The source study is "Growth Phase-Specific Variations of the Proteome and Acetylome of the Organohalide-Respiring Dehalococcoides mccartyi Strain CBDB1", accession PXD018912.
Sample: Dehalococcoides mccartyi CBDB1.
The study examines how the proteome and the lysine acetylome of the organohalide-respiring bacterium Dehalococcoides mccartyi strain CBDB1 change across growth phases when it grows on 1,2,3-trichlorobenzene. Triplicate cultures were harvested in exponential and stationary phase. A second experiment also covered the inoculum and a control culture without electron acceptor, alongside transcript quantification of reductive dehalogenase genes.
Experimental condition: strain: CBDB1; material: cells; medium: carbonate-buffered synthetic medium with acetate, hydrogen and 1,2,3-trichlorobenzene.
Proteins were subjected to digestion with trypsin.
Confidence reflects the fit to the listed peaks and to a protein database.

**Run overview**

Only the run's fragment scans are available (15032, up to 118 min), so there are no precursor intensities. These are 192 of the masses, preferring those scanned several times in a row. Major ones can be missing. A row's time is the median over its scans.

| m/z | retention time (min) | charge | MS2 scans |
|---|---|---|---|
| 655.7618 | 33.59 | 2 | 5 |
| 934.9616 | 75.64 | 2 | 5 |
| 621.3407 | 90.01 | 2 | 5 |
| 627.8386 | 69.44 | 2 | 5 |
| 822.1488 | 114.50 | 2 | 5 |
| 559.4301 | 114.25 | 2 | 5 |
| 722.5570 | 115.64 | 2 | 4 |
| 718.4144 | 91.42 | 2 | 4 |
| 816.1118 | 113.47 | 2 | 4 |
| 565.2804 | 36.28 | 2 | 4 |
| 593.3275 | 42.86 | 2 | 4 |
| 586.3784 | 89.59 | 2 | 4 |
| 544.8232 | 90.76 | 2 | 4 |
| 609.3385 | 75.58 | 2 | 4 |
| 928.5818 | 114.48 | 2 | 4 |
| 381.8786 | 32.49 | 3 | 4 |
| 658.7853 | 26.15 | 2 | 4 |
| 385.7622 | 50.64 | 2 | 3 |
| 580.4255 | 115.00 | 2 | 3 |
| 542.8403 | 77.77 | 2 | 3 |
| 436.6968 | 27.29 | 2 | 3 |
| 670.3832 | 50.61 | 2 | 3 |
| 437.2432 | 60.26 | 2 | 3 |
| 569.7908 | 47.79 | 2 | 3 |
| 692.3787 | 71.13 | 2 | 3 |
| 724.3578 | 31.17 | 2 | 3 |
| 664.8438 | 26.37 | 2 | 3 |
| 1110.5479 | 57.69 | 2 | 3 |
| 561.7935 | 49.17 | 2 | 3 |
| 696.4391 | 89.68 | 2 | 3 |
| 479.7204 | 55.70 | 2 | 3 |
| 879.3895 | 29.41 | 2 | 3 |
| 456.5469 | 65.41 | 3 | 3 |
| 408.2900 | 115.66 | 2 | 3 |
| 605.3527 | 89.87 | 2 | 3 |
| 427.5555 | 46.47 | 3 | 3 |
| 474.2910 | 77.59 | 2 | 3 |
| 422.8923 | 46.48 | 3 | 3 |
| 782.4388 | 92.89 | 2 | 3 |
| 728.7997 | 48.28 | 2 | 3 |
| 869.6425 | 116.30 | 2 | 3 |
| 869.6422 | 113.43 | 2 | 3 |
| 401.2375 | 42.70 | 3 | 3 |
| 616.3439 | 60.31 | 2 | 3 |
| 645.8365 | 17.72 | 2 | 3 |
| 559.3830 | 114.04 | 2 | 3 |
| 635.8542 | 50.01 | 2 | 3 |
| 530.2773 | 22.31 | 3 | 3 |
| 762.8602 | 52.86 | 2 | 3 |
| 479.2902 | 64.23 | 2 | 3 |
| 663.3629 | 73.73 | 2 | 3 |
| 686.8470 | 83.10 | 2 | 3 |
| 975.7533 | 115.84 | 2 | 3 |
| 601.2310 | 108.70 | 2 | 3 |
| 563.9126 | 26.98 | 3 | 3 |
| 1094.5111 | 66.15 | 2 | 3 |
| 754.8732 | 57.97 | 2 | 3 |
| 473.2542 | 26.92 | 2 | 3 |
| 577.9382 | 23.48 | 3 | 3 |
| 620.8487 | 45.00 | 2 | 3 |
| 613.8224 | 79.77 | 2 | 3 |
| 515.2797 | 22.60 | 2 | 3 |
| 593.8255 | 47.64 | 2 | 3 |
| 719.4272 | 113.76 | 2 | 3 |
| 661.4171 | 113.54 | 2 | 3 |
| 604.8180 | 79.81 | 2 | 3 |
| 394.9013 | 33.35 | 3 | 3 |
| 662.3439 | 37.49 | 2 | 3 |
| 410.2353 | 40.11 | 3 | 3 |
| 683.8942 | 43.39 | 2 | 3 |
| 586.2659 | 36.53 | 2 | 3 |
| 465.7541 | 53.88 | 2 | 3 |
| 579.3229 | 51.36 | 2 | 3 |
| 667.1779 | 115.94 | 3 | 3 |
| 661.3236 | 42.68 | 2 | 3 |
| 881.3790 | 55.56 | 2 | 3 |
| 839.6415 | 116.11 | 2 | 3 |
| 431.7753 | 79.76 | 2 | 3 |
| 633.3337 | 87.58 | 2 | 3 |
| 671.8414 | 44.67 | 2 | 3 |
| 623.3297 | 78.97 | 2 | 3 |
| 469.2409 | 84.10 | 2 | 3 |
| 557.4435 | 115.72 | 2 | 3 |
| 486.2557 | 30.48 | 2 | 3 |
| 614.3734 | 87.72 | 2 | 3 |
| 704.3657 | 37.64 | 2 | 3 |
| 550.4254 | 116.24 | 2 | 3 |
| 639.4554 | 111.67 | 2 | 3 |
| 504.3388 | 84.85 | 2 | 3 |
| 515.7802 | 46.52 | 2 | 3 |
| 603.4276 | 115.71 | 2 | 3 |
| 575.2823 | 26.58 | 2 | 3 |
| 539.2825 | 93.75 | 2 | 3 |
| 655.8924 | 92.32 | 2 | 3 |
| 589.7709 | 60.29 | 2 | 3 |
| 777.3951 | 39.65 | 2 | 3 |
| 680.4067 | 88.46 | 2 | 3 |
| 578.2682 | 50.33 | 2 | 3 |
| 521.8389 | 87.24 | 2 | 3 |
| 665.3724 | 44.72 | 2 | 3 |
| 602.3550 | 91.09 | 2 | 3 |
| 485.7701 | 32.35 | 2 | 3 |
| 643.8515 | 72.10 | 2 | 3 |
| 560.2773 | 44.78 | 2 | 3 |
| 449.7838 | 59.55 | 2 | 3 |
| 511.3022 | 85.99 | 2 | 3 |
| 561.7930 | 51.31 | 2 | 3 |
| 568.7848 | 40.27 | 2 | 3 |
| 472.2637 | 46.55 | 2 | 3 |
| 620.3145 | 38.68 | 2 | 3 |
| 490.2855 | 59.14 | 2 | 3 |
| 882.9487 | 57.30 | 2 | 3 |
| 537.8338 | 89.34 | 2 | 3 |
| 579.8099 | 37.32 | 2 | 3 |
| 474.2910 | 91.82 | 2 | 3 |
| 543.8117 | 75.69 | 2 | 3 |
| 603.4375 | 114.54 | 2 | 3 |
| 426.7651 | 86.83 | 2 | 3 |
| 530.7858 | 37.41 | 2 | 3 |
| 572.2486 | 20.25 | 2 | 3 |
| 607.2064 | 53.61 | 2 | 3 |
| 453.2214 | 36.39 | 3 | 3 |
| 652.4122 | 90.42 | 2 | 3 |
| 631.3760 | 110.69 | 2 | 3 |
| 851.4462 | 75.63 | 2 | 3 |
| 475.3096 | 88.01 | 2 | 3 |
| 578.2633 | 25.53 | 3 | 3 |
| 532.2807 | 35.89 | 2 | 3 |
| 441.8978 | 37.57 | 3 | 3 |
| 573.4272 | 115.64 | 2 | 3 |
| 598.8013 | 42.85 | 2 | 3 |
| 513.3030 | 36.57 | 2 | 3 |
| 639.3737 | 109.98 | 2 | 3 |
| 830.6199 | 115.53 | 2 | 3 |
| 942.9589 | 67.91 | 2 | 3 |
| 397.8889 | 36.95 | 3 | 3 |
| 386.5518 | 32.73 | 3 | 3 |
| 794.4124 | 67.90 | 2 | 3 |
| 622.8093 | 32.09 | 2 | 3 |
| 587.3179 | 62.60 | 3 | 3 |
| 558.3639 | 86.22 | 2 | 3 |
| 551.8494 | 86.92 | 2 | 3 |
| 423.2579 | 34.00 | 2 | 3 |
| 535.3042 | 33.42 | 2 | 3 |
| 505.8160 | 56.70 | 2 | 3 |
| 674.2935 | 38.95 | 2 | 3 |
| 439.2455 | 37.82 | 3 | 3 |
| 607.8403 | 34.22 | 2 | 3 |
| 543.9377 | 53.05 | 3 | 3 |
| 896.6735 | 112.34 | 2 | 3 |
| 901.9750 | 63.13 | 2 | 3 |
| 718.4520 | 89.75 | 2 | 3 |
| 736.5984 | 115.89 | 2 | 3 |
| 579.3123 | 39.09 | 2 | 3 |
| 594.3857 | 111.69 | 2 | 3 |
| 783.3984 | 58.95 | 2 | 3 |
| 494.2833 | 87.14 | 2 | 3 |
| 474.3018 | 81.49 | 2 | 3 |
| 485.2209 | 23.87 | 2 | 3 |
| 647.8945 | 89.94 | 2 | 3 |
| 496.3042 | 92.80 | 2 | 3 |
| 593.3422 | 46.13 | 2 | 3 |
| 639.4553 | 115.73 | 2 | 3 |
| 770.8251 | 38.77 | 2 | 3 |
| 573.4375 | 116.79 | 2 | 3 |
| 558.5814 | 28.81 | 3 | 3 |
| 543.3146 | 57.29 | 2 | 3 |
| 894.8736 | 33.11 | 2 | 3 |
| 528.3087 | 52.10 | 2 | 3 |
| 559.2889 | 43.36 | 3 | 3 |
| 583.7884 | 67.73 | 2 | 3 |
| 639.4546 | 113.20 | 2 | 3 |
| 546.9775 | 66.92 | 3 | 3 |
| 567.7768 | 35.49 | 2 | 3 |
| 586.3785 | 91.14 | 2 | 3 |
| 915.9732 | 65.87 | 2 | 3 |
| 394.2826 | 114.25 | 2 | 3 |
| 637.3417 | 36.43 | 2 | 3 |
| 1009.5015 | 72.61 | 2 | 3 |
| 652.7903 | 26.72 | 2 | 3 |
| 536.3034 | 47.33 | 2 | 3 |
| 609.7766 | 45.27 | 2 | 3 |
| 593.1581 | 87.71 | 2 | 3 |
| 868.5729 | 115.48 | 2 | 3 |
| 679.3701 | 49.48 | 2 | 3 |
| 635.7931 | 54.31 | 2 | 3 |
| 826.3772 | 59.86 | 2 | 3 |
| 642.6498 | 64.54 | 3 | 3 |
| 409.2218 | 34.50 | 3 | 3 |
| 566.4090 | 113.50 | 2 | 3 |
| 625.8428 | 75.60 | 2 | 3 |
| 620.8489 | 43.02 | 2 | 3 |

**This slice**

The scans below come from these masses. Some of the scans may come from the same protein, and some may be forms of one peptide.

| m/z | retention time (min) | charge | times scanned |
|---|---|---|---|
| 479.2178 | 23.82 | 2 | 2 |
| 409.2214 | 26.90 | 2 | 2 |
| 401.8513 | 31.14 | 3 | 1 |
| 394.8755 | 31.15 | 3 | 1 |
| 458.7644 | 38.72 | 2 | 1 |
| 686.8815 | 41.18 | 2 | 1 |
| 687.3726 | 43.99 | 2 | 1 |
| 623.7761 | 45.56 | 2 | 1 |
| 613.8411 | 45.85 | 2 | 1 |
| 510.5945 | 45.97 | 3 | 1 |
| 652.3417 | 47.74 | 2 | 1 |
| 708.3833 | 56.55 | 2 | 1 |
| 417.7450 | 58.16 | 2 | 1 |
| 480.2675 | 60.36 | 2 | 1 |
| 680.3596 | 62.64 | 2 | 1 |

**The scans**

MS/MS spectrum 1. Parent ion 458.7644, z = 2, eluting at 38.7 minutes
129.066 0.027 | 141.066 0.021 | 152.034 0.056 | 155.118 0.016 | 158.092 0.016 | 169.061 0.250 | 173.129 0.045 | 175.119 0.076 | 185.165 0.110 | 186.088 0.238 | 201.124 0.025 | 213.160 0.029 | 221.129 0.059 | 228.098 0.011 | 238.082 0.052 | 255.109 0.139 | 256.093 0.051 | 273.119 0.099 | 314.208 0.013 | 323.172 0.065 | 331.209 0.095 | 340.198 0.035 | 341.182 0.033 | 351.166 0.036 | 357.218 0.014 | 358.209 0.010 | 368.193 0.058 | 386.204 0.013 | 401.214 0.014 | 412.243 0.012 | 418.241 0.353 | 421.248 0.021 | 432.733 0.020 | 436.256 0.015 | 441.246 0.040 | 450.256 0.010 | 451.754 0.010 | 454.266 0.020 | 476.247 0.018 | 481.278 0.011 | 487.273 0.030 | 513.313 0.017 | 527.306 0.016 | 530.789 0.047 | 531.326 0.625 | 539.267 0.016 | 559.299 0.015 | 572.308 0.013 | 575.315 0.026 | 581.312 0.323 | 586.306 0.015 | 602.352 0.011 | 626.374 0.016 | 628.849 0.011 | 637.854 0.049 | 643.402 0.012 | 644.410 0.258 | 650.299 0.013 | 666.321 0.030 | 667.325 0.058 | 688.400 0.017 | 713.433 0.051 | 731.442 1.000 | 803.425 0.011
Likeliest peptide: GQSILSGVR, probability 0.99
What each peak is:
m/z 731.442: y7
m/z 531.326: y5
m/z 418.241: y4
m/z 644.410: y6
m/z 169.061: b2-NH3
m/z 186.088: b2
m/z 255.109: b3-H2O
m/z 273.119: b3
m/z 331.209: y3
m/z 175.119: y1
m/z 368.193: b4-H2O
m/z 713.433: y7-H2O
m/z 256.093: b3-NH3
m/z 173.129: int. SI-CO
m/z 201.124: int. SI
m/z 421.248: y8-H2O++
m/z 513.313: y5-H2O
m/z 158.092: a2
m/z 401.214: y4-NH3
m/z 357.218: y7-H2O++
m/z 314.208: int. SIL
m/z 386.204: b4
m/z 481.278: b5-H2O
m/z 450.256: precursor-NH3++
m/z 358.209: a4
Probable second peptide in the scan: LDIVTAER (2+), giving y4 476.247, y5 575.315, y6 688.400, y7 803.425

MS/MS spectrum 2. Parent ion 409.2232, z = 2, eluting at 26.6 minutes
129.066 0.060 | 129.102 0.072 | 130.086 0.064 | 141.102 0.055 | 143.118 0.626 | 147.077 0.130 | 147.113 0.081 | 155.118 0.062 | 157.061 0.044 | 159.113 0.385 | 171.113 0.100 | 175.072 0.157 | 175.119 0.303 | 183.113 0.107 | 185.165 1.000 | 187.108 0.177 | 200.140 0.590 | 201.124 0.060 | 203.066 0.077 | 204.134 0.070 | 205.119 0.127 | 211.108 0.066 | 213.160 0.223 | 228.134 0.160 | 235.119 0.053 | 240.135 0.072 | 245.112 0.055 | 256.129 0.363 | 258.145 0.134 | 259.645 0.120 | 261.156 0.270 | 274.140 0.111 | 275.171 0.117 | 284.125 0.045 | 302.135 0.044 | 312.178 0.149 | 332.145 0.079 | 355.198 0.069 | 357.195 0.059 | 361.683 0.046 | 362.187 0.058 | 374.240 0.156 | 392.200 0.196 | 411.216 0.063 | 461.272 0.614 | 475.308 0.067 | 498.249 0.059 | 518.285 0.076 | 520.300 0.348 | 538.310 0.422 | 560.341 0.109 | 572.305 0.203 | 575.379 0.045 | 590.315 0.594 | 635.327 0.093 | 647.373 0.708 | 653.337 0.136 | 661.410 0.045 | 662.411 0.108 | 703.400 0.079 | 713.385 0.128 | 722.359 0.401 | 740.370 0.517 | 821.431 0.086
Likeliest peptide: NLESLGGK, probability 0.99
What each peak is:
m/z 461.272: y5
m/z 590.315: y6
m/z 200.140: a2
m/z 261.156: y3
m/z 572.305: y6-H2O
m/z 187.108: y2-NH3
m/z 228.134: b2
m/z 374.240: y4
m/z 258.145: int. SLG
m/z 147.113: y1
m/z 703.400: y7
m/z 129.102: y1-H2O
m/z 240.135: int. SLG-H2O
m/z 204.134: y2
m/z 211.108: b2-NH3
m/z 130.086: y1-NH3

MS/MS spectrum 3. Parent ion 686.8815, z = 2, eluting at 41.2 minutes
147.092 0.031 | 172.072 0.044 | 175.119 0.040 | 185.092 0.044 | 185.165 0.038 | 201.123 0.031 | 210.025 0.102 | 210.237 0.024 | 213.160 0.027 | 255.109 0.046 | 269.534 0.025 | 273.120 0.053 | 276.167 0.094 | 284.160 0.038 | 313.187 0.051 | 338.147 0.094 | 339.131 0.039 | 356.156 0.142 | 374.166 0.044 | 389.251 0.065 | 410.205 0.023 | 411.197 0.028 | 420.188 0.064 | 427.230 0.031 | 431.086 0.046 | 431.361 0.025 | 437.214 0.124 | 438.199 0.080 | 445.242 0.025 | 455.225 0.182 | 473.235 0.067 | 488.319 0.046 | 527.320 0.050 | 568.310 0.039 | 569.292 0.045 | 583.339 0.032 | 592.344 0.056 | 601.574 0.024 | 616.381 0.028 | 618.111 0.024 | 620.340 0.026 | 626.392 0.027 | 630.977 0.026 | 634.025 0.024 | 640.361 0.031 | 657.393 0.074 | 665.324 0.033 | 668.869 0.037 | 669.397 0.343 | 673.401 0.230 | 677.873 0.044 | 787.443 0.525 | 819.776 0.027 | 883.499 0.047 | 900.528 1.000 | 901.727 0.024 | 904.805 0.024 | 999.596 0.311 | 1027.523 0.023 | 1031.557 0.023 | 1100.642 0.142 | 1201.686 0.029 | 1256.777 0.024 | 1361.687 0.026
Likeliest peptide: GNTTVINGQVITR, probability 0.99
What each peak is:
m/z 900.528: y8
m/z 787.443: y7
m/z 999.596: y9
m/z 673.401: y6
m/z 455.225: b5-H2O
m/z 356.156: b4-H2O
m/z 1100.642: y10
m/z 276.167: y2
m/z 473.235: b5
m/z 389.251: y3
m/z 592.344: y11-H2O++
m/z 273.120: b3
m/z 883.499: y8-NH3
m/z 255.109: b3-H2O
m/z 488.319: y4
m/z 569.292: b6-NH3
m/z 374.166: b4
m/z 172.072: b2
m/z 677.873: precursor-H2O++
m/z 175.119: y1
m/z 568.310: b6-H2O
m/z 185.165: int. VI-CO
m/z 201.123: int. TV
m/z 1201.686: y11
m/z 616.381: y5
m/z 213.160: int. VI
m/z 445.242: a5

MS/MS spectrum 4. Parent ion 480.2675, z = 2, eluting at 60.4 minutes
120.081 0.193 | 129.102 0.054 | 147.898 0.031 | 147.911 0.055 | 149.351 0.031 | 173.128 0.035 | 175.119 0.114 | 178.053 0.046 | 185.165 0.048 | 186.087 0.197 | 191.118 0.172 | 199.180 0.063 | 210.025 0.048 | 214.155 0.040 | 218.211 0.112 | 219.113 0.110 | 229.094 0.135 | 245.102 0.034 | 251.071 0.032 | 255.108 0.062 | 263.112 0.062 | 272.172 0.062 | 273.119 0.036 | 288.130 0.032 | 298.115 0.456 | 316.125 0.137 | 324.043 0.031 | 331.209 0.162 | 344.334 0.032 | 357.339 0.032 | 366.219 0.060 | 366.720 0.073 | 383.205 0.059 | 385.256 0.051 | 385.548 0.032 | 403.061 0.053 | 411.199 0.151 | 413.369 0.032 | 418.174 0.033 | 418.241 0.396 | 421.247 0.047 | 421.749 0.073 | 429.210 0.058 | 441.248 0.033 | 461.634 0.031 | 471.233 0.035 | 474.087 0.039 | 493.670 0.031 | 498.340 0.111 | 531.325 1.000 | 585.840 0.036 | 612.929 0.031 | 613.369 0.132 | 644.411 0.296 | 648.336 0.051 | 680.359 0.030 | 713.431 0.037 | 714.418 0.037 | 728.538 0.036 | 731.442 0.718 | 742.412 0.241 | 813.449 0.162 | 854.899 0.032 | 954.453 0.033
Compared with scan 1, the neutral mass is about 43.01 Da heavier. The peaks in common include scan 1's y1, y3, y4, y5, y6 and y7. Moved by the same mass: that scan's b2 to 229.094, b3 to 316.125, b4 to 429.210.
Likeliest peptide: (+43.01)-GQSILSGVR, probability 0.85 or none of these, probability 0.15
What each peak is:
m/z 531.325: y5
m/z 731.442: y7
m/z 298.115: b3-H2O
m/z 418.241: y4
m/z 644.411: y6
m/z 331.209: y3
m/z 411.199: b4-H2O
m/z 316.125: b3
m/z 229.094: b2
m/z 175.119: y1
m/z 429.210: b4
m/z 421.247: y8-H2O++
m/z 713.431: y7-H2O
m/z 714.418: y7-NH3
m/z 288.130: a3

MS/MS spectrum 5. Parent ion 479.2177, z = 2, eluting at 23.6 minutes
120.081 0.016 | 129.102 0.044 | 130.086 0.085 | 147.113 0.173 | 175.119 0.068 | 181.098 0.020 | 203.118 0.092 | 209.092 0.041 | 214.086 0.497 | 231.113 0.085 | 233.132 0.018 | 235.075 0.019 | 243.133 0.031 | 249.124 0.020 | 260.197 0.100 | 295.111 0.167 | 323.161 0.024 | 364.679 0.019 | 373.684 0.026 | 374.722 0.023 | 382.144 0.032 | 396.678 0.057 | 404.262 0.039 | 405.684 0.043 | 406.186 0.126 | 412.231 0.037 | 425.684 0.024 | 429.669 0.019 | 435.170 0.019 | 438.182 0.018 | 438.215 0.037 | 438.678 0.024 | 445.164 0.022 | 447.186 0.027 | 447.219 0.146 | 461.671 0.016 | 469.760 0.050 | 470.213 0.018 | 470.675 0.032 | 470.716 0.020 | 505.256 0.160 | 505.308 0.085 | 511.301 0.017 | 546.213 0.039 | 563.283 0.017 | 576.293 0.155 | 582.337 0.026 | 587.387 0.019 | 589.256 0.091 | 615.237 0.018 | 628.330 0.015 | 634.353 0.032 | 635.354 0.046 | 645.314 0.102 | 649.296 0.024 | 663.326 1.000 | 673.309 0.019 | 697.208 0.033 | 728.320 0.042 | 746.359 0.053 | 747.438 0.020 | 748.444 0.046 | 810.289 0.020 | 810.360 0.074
Likeliest peptide: FM(+15.99)SAVC(+57.02)AR, probability 0.99
What each peak is:
m/z 663.326: y6
m/z 295.111: b2
m/z 505.256: y4
m/z 576.293: y5
m/z 447.219: precursor-CH4SO++
m/z 406.186: y3
m/z 645.314: y6-H2O
m/z 231.113: b2-CH4SO
m/z 810.360: y7
m/z 175.119: y1
m/z 396.678: y7-H2O++
m/z 746.359: y7-CH4SO
m/z 405.684: y7++
m/z 382.144: b3
m/z 373.684: y7-CH4SO++
m/z 323.161: y6-H2O++
m/z 470.716: precursor-H2O++ isotope
m/z 435.170: b4-H2O
m/z 235.075: int. M(+15.99)S
m/z 470.213: precursor-H2O++
m/z 120.081: Imm-F

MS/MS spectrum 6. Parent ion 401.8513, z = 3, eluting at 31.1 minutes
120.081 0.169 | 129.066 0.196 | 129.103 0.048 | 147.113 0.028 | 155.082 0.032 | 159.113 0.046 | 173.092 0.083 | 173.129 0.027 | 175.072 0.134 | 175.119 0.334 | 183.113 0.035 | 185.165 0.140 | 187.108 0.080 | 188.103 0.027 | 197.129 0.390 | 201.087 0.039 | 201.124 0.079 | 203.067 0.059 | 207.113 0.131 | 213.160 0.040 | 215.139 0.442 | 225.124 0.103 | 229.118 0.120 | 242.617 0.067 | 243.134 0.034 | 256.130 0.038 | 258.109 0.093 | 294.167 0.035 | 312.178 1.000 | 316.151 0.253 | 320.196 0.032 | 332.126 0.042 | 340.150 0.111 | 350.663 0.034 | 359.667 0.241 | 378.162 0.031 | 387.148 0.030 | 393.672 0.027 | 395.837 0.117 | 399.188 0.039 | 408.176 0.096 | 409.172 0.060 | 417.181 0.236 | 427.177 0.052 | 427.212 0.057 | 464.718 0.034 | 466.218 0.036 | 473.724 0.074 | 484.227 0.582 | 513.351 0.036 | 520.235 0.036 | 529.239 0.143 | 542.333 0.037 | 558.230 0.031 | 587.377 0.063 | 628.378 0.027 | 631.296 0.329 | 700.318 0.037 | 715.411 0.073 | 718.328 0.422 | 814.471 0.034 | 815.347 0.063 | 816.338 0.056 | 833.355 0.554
Likeliest peptide: GAEIDSFGDHR, probability 0.99
What each peak is:
m/z 312.178: y2
m/z 484.227: y4
m/z 833.355: y7
m/z 215.139: int. EI-CO
m/z 718.328: y6
m/z 175.119: y1
m/z 631.296: y5
m/z 316.151: y5++
m/z 359.667: y6++
m/z 417.181: y7++
m/z 129.066: b2
m/z 120.081: Imm-F
m/z 529.239: y9-H2O++
m/z 175.072: int. DS-CO
m/z 229.118: int. ID
m/z 225.124: int. EI-H2O
m/z 408.176: y7-H2O++
m/z 258.109: b3
m/z 173.092: int. AE-CO
m/z 201.124: int. ID-CO
m/z 473.724: y8++
m/z 242.617: y4++
m/z 815.347: y7-H2O
m/z 203.067: int. DS
m/z 201.087: int. AE
m/z 700.318: y6-H2O
m/z 466.218: y4-H2O
m/z 294.167: y2-H2O
m/z 350.663: y6-H2O++
m/z 464.718: y8-H2O++
m/z 243.134: int. EI

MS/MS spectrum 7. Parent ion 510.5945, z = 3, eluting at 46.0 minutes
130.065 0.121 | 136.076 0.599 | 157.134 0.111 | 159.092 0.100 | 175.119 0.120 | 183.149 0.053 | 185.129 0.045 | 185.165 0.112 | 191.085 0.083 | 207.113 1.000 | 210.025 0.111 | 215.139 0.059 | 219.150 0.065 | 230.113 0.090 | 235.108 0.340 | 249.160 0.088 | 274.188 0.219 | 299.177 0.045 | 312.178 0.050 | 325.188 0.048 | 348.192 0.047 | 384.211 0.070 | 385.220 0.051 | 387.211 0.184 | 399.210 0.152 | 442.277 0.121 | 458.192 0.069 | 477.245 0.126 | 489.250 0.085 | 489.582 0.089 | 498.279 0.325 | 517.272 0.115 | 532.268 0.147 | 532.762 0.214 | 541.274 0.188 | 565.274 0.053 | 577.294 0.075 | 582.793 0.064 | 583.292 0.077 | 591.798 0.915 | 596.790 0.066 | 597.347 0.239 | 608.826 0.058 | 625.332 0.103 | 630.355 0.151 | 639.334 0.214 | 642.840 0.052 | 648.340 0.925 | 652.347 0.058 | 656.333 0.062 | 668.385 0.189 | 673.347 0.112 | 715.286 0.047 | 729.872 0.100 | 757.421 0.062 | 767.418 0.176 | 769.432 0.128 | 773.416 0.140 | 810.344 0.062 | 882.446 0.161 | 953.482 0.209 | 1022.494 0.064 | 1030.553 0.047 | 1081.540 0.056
Likeliest peptide: AYLTQADHLNEVR, probability 0.99
What each peak is:
m/z 207.113: a2
m/z 648.340: b6
m/z 591.798: y10++
m/z 136.076: Imm-Y
m/z 235.108: b2
m/z 274.188: y2
m/z 639.334: y11-H2O++
m/z 532.762: y9-NH3++
m/z 953.482: y8
m/z 541.274: y9++
m/z 767.418: y6
m/z 882.446: y7
m/z 630.355: y5
m/z 532.268: y9-H2O++
m/z 477.245: y8++
m/z 175.119: y1
m/z 517.272: y4
m/z 729.872: y12++
m/z 230.113: int. TQ
m/z 583.292: y10-H2O++ isotope
m/z 577.294: b5
m/z 384.211: y6++
m/z 582.793: y10-H2O++
m/z 215.139: int. LT
m/z 1081.540: y9
m/z 385.220: y3-H2O
m/z 348.192: b3

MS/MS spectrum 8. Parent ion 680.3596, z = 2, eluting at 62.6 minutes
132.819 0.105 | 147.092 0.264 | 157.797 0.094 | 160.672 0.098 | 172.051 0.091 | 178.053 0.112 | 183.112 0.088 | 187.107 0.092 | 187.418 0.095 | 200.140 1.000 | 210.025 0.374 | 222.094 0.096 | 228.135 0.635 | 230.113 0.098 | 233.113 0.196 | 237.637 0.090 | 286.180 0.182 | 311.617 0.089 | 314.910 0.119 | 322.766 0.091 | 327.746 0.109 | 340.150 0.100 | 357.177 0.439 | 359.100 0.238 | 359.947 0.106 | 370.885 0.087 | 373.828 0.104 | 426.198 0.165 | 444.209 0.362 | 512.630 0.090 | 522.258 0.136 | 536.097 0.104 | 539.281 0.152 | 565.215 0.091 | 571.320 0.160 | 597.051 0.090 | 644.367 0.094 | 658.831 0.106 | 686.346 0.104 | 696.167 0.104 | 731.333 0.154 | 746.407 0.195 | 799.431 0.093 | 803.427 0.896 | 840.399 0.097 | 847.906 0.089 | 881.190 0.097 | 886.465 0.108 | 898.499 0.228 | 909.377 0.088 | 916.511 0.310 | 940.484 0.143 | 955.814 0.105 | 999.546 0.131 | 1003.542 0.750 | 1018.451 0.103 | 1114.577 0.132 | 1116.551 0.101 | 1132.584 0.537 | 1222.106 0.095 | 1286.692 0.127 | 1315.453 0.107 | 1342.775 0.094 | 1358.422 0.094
Compared with scan 2, this peptide measures about 542.27 Da heavier. Recurring here: that scan's b2. Shifted by that mass: that scan's y2 to 746.407 (y7 here), y3 to 803.427 (y8 here), y4 to 916.511 (y9 here), y5 to 1003.542 (y10 here), y6 to 1132.584 (y11 here).
Likeliest peptide: NLESLGGKVTQDV, probability 0.99
What each peak is:
m/z 200.140: a2
m/z 803.427: y8
m/z 1003.542: y10
m/z 228.135: b2
m/z 1132.584: y11
m/z 357.177: b3
m/z 444.209: b4
m/z 916.511: y9
m/z 898.499: b9
m/z 233.113: y2
m/z 746.407: y7
m/z 426.198: b4-H2O
m/z 539.281: b5-H2O
m/z 1114.577: y11-H2O
m/z 999.546: b10
m/z 340.150: b3-NH3
m/z 230.113: int. TQ
m/z 799.431: b8

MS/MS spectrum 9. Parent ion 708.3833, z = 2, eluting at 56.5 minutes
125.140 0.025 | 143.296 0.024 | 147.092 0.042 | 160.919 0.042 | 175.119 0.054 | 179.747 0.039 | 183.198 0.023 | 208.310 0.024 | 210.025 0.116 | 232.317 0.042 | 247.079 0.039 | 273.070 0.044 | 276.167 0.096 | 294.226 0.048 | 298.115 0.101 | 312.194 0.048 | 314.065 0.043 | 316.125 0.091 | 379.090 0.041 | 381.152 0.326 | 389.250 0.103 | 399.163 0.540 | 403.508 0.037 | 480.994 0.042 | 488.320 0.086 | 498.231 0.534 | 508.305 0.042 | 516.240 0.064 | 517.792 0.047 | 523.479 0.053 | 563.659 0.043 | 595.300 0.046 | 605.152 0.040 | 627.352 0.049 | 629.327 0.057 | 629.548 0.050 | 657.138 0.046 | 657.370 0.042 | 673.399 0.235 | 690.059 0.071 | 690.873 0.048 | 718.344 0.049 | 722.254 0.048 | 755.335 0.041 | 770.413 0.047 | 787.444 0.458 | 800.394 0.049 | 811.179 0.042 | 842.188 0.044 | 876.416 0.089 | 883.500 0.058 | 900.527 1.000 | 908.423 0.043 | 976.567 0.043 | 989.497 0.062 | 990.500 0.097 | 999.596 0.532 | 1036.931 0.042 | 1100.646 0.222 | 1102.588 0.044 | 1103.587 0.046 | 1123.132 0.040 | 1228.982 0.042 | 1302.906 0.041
Compared with scan 3, this peptide measures about 43.00 Da heavier. Recurring here: scan 3's y2, y3, y4, y6, y7, y8, y9 and y10. Moved by the same mass: that scan's b3 to 316.125, b5 to 516.240.
Likeliest peptide: (+43.01)-GNTTVINGQVITR, probability 0.90
What each peak is:
m/z 900.527: y8
m/z 399.163: b4-H2O
m/z 498.231: b5-H2O
m/z 999.596: y9
m/z 787.444: y7
m/z 673.399: y6
m/z 1100.646: y10
m/z 389.250: y3
m/z 298.115: b3-H2O
m/z 276.167: y2
m/z 316.125: b3
m/z 488.320: y4
m/z 516.240: b5
m/z 883.500: y8-NH3
m/z 629.327: b6
m/z 175.119: y1
m/z 800.394: b8
m/z 770.413: y7-NH3

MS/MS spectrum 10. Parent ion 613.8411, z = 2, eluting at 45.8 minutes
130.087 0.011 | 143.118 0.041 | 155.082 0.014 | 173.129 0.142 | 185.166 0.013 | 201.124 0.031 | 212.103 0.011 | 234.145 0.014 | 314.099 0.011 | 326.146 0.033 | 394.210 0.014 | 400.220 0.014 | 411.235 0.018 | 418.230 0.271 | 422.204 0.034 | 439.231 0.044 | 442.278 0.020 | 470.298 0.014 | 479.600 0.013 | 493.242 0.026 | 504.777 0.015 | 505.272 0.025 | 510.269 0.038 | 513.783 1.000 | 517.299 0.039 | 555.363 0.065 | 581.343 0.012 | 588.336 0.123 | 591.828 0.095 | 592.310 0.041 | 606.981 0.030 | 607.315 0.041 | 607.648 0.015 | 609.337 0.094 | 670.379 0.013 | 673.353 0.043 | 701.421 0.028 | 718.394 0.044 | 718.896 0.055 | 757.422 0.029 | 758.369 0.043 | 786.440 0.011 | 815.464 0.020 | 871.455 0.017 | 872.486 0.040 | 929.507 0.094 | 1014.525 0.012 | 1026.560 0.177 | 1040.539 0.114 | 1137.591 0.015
Likeliest peptide: SLPGGNIAVPSSK, probability 0.99
What each peak is:
m/z 513.783: y11++
m/z 418.230: y4
m/z 1026.560: y11
m/z 173.129: a2
m/z 588.336: y6
m/z 929.507: y10
m/z 439.231: int. PGGNI
m/z 872.486: y9
m/z 517.299: y5
m/z 510.269: int. PGGNIA
m/z 326.146: int. PGGN
m/z 201.124: b2
m/z 701.421: y7
m/z 505.272: y11-NH3++
m/z 815.464: y8
m/z 504.777: y11-H2O++
m/z 394.210: b5-H2O
m/z 400.220: y4-H2O
m/z 155.082: int. PG
m/z 234.145: y2
m/z 130.087: y1-NH3
m/z 212.103: int. PGG

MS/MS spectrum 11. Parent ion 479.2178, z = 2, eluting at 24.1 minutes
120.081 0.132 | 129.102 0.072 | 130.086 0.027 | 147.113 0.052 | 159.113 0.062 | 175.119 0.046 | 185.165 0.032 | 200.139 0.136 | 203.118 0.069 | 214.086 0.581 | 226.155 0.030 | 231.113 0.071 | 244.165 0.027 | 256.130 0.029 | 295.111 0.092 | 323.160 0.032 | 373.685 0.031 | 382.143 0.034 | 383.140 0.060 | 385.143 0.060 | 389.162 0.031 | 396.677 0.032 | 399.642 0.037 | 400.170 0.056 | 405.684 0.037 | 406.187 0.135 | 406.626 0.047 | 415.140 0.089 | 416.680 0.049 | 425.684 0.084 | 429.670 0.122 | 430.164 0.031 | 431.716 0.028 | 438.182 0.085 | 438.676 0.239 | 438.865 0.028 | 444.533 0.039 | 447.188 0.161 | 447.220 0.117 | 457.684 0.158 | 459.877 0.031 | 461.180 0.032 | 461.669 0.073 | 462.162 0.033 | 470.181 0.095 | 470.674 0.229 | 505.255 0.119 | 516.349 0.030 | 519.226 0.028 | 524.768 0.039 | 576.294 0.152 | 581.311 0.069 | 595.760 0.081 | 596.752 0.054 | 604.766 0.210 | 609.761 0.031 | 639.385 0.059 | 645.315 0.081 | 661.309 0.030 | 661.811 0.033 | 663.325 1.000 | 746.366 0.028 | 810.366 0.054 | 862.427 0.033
Same precursor as scan 5. Shared peaks include that scan's b3, y1, y3, y4, y5, y6, y7 and y7++.
Likeliest peptide: FM(+15.99)SAVC(+57.02)AR, probability 0.99
What each peak is:
m/z 663.325: y6
m/z 576.294: y5
m/z 406.187: y3
m/z 120.081: Imm-F
m/z 505.255: y4
m/z 447.220: precursor-CH4SO++
m/z 295.111: b2
m/z 645.315: y6-H2O
m/z 231.113: b2-CH4SO
m/z 810.366: y7
m/z 175.119: y1
m/z 405.684: y7++
m/z 382.143: b3
m/z 323.160: y6-H2O++
m/z 396.677: y7-H2O++
m/z 373.685: y7-CH4SO++
m/z 389.162: y3-NH3
m/z 746.366: y7-CH4SO

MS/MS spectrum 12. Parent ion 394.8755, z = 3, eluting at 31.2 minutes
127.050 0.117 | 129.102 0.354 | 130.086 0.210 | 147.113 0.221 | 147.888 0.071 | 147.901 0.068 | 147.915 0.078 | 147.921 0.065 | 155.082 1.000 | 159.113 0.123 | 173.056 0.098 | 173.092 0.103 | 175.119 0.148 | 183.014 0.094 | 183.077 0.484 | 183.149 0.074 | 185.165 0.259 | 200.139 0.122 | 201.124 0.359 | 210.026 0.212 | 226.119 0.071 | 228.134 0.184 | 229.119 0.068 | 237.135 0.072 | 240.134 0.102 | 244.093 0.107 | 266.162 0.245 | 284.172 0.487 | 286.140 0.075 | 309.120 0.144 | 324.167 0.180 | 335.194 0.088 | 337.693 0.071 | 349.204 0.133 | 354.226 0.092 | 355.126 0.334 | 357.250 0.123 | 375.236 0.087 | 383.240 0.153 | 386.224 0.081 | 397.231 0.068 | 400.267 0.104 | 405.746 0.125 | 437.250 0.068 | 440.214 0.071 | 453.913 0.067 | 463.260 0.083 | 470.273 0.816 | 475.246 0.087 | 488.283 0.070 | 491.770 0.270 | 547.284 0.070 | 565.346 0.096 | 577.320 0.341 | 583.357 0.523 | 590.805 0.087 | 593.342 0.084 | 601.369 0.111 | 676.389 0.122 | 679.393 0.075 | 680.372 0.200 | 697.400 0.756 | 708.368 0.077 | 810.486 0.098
Likeliest peptide: EAGDINLSVHK, probability 0.99
What each peak is:
m/z 470.273: y4
m/z 697.400: y6
m/z 583.357: y5
m/z 284.172: y2
m/z 183.077: b2-H2O
m/z 201.124: int. LS
m/z 129.102: y1-H2O
m/z 355.126: b4-H2O
m/z 491.770: y9++
m/z 266.162: y2-H2O
m/z 147.113: y1
m/z 130.086: y1-NH3
m/z 680.372: y6-NH3
m/z 228.134: int. IN
m/z 324.167: int. SVH
m/z 383.240: y3
m/z 349.204: y6++
m/z 405.746: y7++
m/z 200.139: int. IN-CO
m/z 244.093: int. AGD
m/z 173.092: a2
m/z 173.056: int. GD
m/z 810.486: y7
m/z 565.346: y5-H2O
m/z 463.260: y8++
m/z 286.140: int. GDI
m/z 679.393: y6-H2O
m/z 237.135: int. VH
m/z 229.119: int. DI
m/z 397.231: y7-NH3++
m/z 437.250: int. LSVH

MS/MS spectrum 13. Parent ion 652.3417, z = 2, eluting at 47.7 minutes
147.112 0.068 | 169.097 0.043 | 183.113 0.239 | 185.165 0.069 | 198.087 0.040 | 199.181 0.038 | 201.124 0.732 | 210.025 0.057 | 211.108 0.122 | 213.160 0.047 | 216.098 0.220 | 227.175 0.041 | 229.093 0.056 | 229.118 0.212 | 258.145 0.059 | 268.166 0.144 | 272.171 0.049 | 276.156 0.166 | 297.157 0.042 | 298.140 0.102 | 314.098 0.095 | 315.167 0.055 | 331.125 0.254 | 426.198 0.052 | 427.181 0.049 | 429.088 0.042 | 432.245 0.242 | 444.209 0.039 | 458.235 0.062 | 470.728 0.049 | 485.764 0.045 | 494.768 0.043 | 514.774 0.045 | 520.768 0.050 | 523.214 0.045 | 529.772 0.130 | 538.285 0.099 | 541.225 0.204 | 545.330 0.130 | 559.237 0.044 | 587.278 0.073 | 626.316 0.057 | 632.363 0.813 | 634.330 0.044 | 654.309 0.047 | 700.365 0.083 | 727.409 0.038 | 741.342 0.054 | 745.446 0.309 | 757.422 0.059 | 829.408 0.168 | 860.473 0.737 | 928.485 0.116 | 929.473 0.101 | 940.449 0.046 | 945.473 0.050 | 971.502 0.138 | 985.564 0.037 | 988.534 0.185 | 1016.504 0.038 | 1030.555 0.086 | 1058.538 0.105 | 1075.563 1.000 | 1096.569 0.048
Likeliest peptide: EVSQDISLGVEK, probability 0.99
What each peak is:
m/z 1075.563: y10
m/z 632.363: y6
m/z 860.473: y8
m/z 201.124: a2
m/z 745.446: y7
m/z 331.125: int. SQD
m/z 432.245: y4
m/z 216.098: int. SQ
m/z 229.118: b2
m/z 541.225: b5-H2O
m/z 988.534: y9
m/z 276.156: y2
m/z 971.502: y9-NH3
m/z 545.330: y5
m/z 529.772: y10-NH3++
m/z 211.108: b2-H2O
m/z 1058.538: y10-NH3
m/z 298.140: b3-H2O
m/z 538.285: y10++
m/z 147.112: y1
m/z 258.145: y2-H2O
m/z 315.167: int. VSQ
m/z 741.342: b7-H2O
m/z 426.198: b4-H2O
m/z 427.181: b4-NH3
m/z 654.309: b6-H2O
m/z 485.764: y9-H2O++
m/z 559.237: b5
m/z 494.768: y9++
m/z 297.157: int. VSQ-H2O
m/z 198.087: int. SQ-H2O
m/z 444.209: b4

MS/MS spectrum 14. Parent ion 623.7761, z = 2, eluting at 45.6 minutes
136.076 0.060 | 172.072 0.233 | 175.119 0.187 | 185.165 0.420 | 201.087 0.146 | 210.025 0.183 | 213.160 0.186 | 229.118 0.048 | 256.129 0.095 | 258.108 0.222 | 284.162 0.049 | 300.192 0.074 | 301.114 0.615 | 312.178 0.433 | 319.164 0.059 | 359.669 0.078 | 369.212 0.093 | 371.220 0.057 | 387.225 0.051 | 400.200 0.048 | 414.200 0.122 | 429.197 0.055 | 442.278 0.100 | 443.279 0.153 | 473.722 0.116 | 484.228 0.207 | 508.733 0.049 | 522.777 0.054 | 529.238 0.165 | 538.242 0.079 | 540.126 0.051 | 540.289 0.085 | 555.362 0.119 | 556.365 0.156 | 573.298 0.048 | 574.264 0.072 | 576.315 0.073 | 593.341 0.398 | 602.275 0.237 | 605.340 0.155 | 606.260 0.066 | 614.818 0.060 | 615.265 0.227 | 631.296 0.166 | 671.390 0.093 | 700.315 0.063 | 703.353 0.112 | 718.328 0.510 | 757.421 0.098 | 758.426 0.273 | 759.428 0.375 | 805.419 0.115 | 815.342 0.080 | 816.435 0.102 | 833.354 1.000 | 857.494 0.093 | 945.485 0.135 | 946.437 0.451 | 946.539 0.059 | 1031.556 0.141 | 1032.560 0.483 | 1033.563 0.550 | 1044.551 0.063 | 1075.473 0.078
Against scan 6, this peptide measures about 43.01 Da heavier. Shared peaks include scan 6's y1, y2, y4, y5, y6, y6++, y7 and y8++. Shifted by that mass: that scan's b2 to 172.072, b3 to 301.114.
Likeliest peptide: (+43.01)-GAEIDSFGDHR, probability 0.85 or none of these, probability 0.15
What each peak is:
m/z 833.354: y7
m/z 301.114: b3
m/z 718.328: y6
m/z 946.437: y8
m/z 312.178: y2
m/z 172.072: b2
m/z 615.265: precursor-NH3++
m/z 484.228: y4
m/z 175.119: y1
m/z 631.296: y5
m/z 529.238: y9-H2O++
m/z 201.087: int. AE
m/z 414.200: b4
m/z 473.722: y8++
m/z 815.342: y7-H2O
m/z 538.242: y9++
m/z 1075.473: y9
m/z 359.669: y6++
m/z 700.315: y6-H2O
m/z 429.197: int. AEID
m/z 229.118: int. ID

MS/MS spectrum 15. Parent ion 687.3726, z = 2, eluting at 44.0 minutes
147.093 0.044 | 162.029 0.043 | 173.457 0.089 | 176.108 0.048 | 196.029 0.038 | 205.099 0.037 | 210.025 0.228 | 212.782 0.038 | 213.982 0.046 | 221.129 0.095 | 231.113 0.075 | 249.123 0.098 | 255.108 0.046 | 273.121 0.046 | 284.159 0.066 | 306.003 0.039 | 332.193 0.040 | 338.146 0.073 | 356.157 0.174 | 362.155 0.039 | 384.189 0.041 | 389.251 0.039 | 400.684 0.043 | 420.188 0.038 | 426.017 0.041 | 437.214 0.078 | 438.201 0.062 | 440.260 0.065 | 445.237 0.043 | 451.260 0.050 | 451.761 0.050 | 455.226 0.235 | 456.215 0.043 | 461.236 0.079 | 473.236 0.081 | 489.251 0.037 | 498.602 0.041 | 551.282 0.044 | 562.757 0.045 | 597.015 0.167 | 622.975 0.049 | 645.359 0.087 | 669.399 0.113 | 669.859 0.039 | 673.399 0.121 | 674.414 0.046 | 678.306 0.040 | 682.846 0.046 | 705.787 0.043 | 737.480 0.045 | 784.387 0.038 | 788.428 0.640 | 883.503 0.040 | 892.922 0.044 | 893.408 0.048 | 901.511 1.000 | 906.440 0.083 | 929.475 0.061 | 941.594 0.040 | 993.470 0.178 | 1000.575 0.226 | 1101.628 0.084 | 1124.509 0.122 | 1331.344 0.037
Relative to scan 3, the neutral mass is about 0.98 Da heavier. Shared peaks include scan 3's b3, b5, y3 and y6. Shifted by that mass: scan 3's y7 to 788.428, y8 to 901.511, y9 to 1000.575, y10 to 1101.628.
Likeliest peptide: GNTTVIN(+0.98)GQVITR, probability 0.99
What each peak is:
m/z 901.511: y8
m/z 788.428: y7
m/z 455.226: b5-H2O
m/z 1000.575: y9
m/z 356.157: b4-H2O
m/z 673.399: y6
m/z 1101.628: y10
m/z 473.236: b5
m/z 451.761: y8++ isotope
m/z 451.260: y8++
m/z 273.121: b3
m/z 255.108: b3-H2O
m/z 883.503: y8-H2O
m/z 389.251: y3

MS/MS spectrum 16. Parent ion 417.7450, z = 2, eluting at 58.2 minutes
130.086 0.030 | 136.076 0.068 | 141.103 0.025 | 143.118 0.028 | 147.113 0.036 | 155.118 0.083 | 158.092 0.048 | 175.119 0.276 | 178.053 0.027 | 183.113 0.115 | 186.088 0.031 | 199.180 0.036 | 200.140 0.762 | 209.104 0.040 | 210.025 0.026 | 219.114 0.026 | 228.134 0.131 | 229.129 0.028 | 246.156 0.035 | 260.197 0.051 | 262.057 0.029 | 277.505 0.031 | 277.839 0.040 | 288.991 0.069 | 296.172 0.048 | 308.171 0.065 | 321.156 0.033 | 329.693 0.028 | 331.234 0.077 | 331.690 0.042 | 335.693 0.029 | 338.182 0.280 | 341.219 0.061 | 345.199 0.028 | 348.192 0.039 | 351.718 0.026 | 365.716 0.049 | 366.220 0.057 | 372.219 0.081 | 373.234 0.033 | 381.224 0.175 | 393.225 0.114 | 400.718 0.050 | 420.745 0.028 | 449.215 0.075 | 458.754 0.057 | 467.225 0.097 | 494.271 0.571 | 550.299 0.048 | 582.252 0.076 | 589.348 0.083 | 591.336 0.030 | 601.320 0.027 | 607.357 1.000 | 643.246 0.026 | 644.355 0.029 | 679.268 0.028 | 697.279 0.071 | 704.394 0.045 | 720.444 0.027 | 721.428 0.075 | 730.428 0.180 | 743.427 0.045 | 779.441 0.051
Likeliest peptide: NLLTFAR, probability 0.99
What each peak is:
m/z 607.357: y5
m/z 200.140: a2
m/z 494.271: y4
m/z 175.119: y1
m/z 228.134: b2
m/z 393.225: y3
m/z 589.348: y5-H2O
m/z 341.219: b3
m/z 158.092: y1-NH3
m/z 246.156: y2
m/z 229.129: y2-NH3
m/z 720.444: y6
m/z 351.718: y6-H2O++
m/z 219.114: int. FA

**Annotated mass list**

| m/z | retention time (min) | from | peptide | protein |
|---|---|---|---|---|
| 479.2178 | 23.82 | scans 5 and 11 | FM(+15.99)SAVC(+57.02)AR | aroA |
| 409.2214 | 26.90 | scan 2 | NLESLGGK | aroA |
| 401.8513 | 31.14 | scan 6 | GAEIDSFGDHR | aroA |
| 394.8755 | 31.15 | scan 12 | EAGDINLSVHK | cbdbA148 |
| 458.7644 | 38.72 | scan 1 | GQSILSGVR | aroA |
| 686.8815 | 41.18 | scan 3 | GNTTVINGQVITR | aroA |
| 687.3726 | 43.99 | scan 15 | GNTTVIN(+0.98)GQVITR | aroA |
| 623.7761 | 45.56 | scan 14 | (+43.01)-GAEIDSFGDHR | aroA |
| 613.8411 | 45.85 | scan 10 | SLPGGNIAVPSSK | aroA |
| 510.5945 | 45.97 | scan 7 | AYLTQADHLNEVR | cbdbA148 |
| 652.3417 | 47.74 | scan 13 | EVSQDISLGVEK | cbdbA148 |
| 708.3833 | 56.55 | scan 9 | (+43.01)-GNTTVINGQVITR | aroA |
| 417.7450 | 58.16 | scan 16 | NLLTFAR | cbdbA148 |
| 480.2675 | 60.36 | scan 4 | (+43.01)-GQSILSGVR | aroA |
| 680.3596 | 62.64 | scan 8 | NLESLGGKVTQDV | aroA |

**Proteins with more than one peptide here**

- Scans 1, 2, 3, 4, 5, 6, 8, 9, 10, 11, 14 and 15: 7 peptides of 3-phosphoshikimate 1-carboxyvinyltransferase (aroA, Q3ZZI5). These scans cover residues 8-20, 96-103, 139-151, 317-325, 365-375 and 408-420 of its 420 residues.
- Scans 7, 12, 13 and 16: 4 peptides of histidine kinase (cbdbA148, A0A916KLM3). These scans cover residues 280-291, 760-772, 885-891 and 898-908 of its 1062 residues.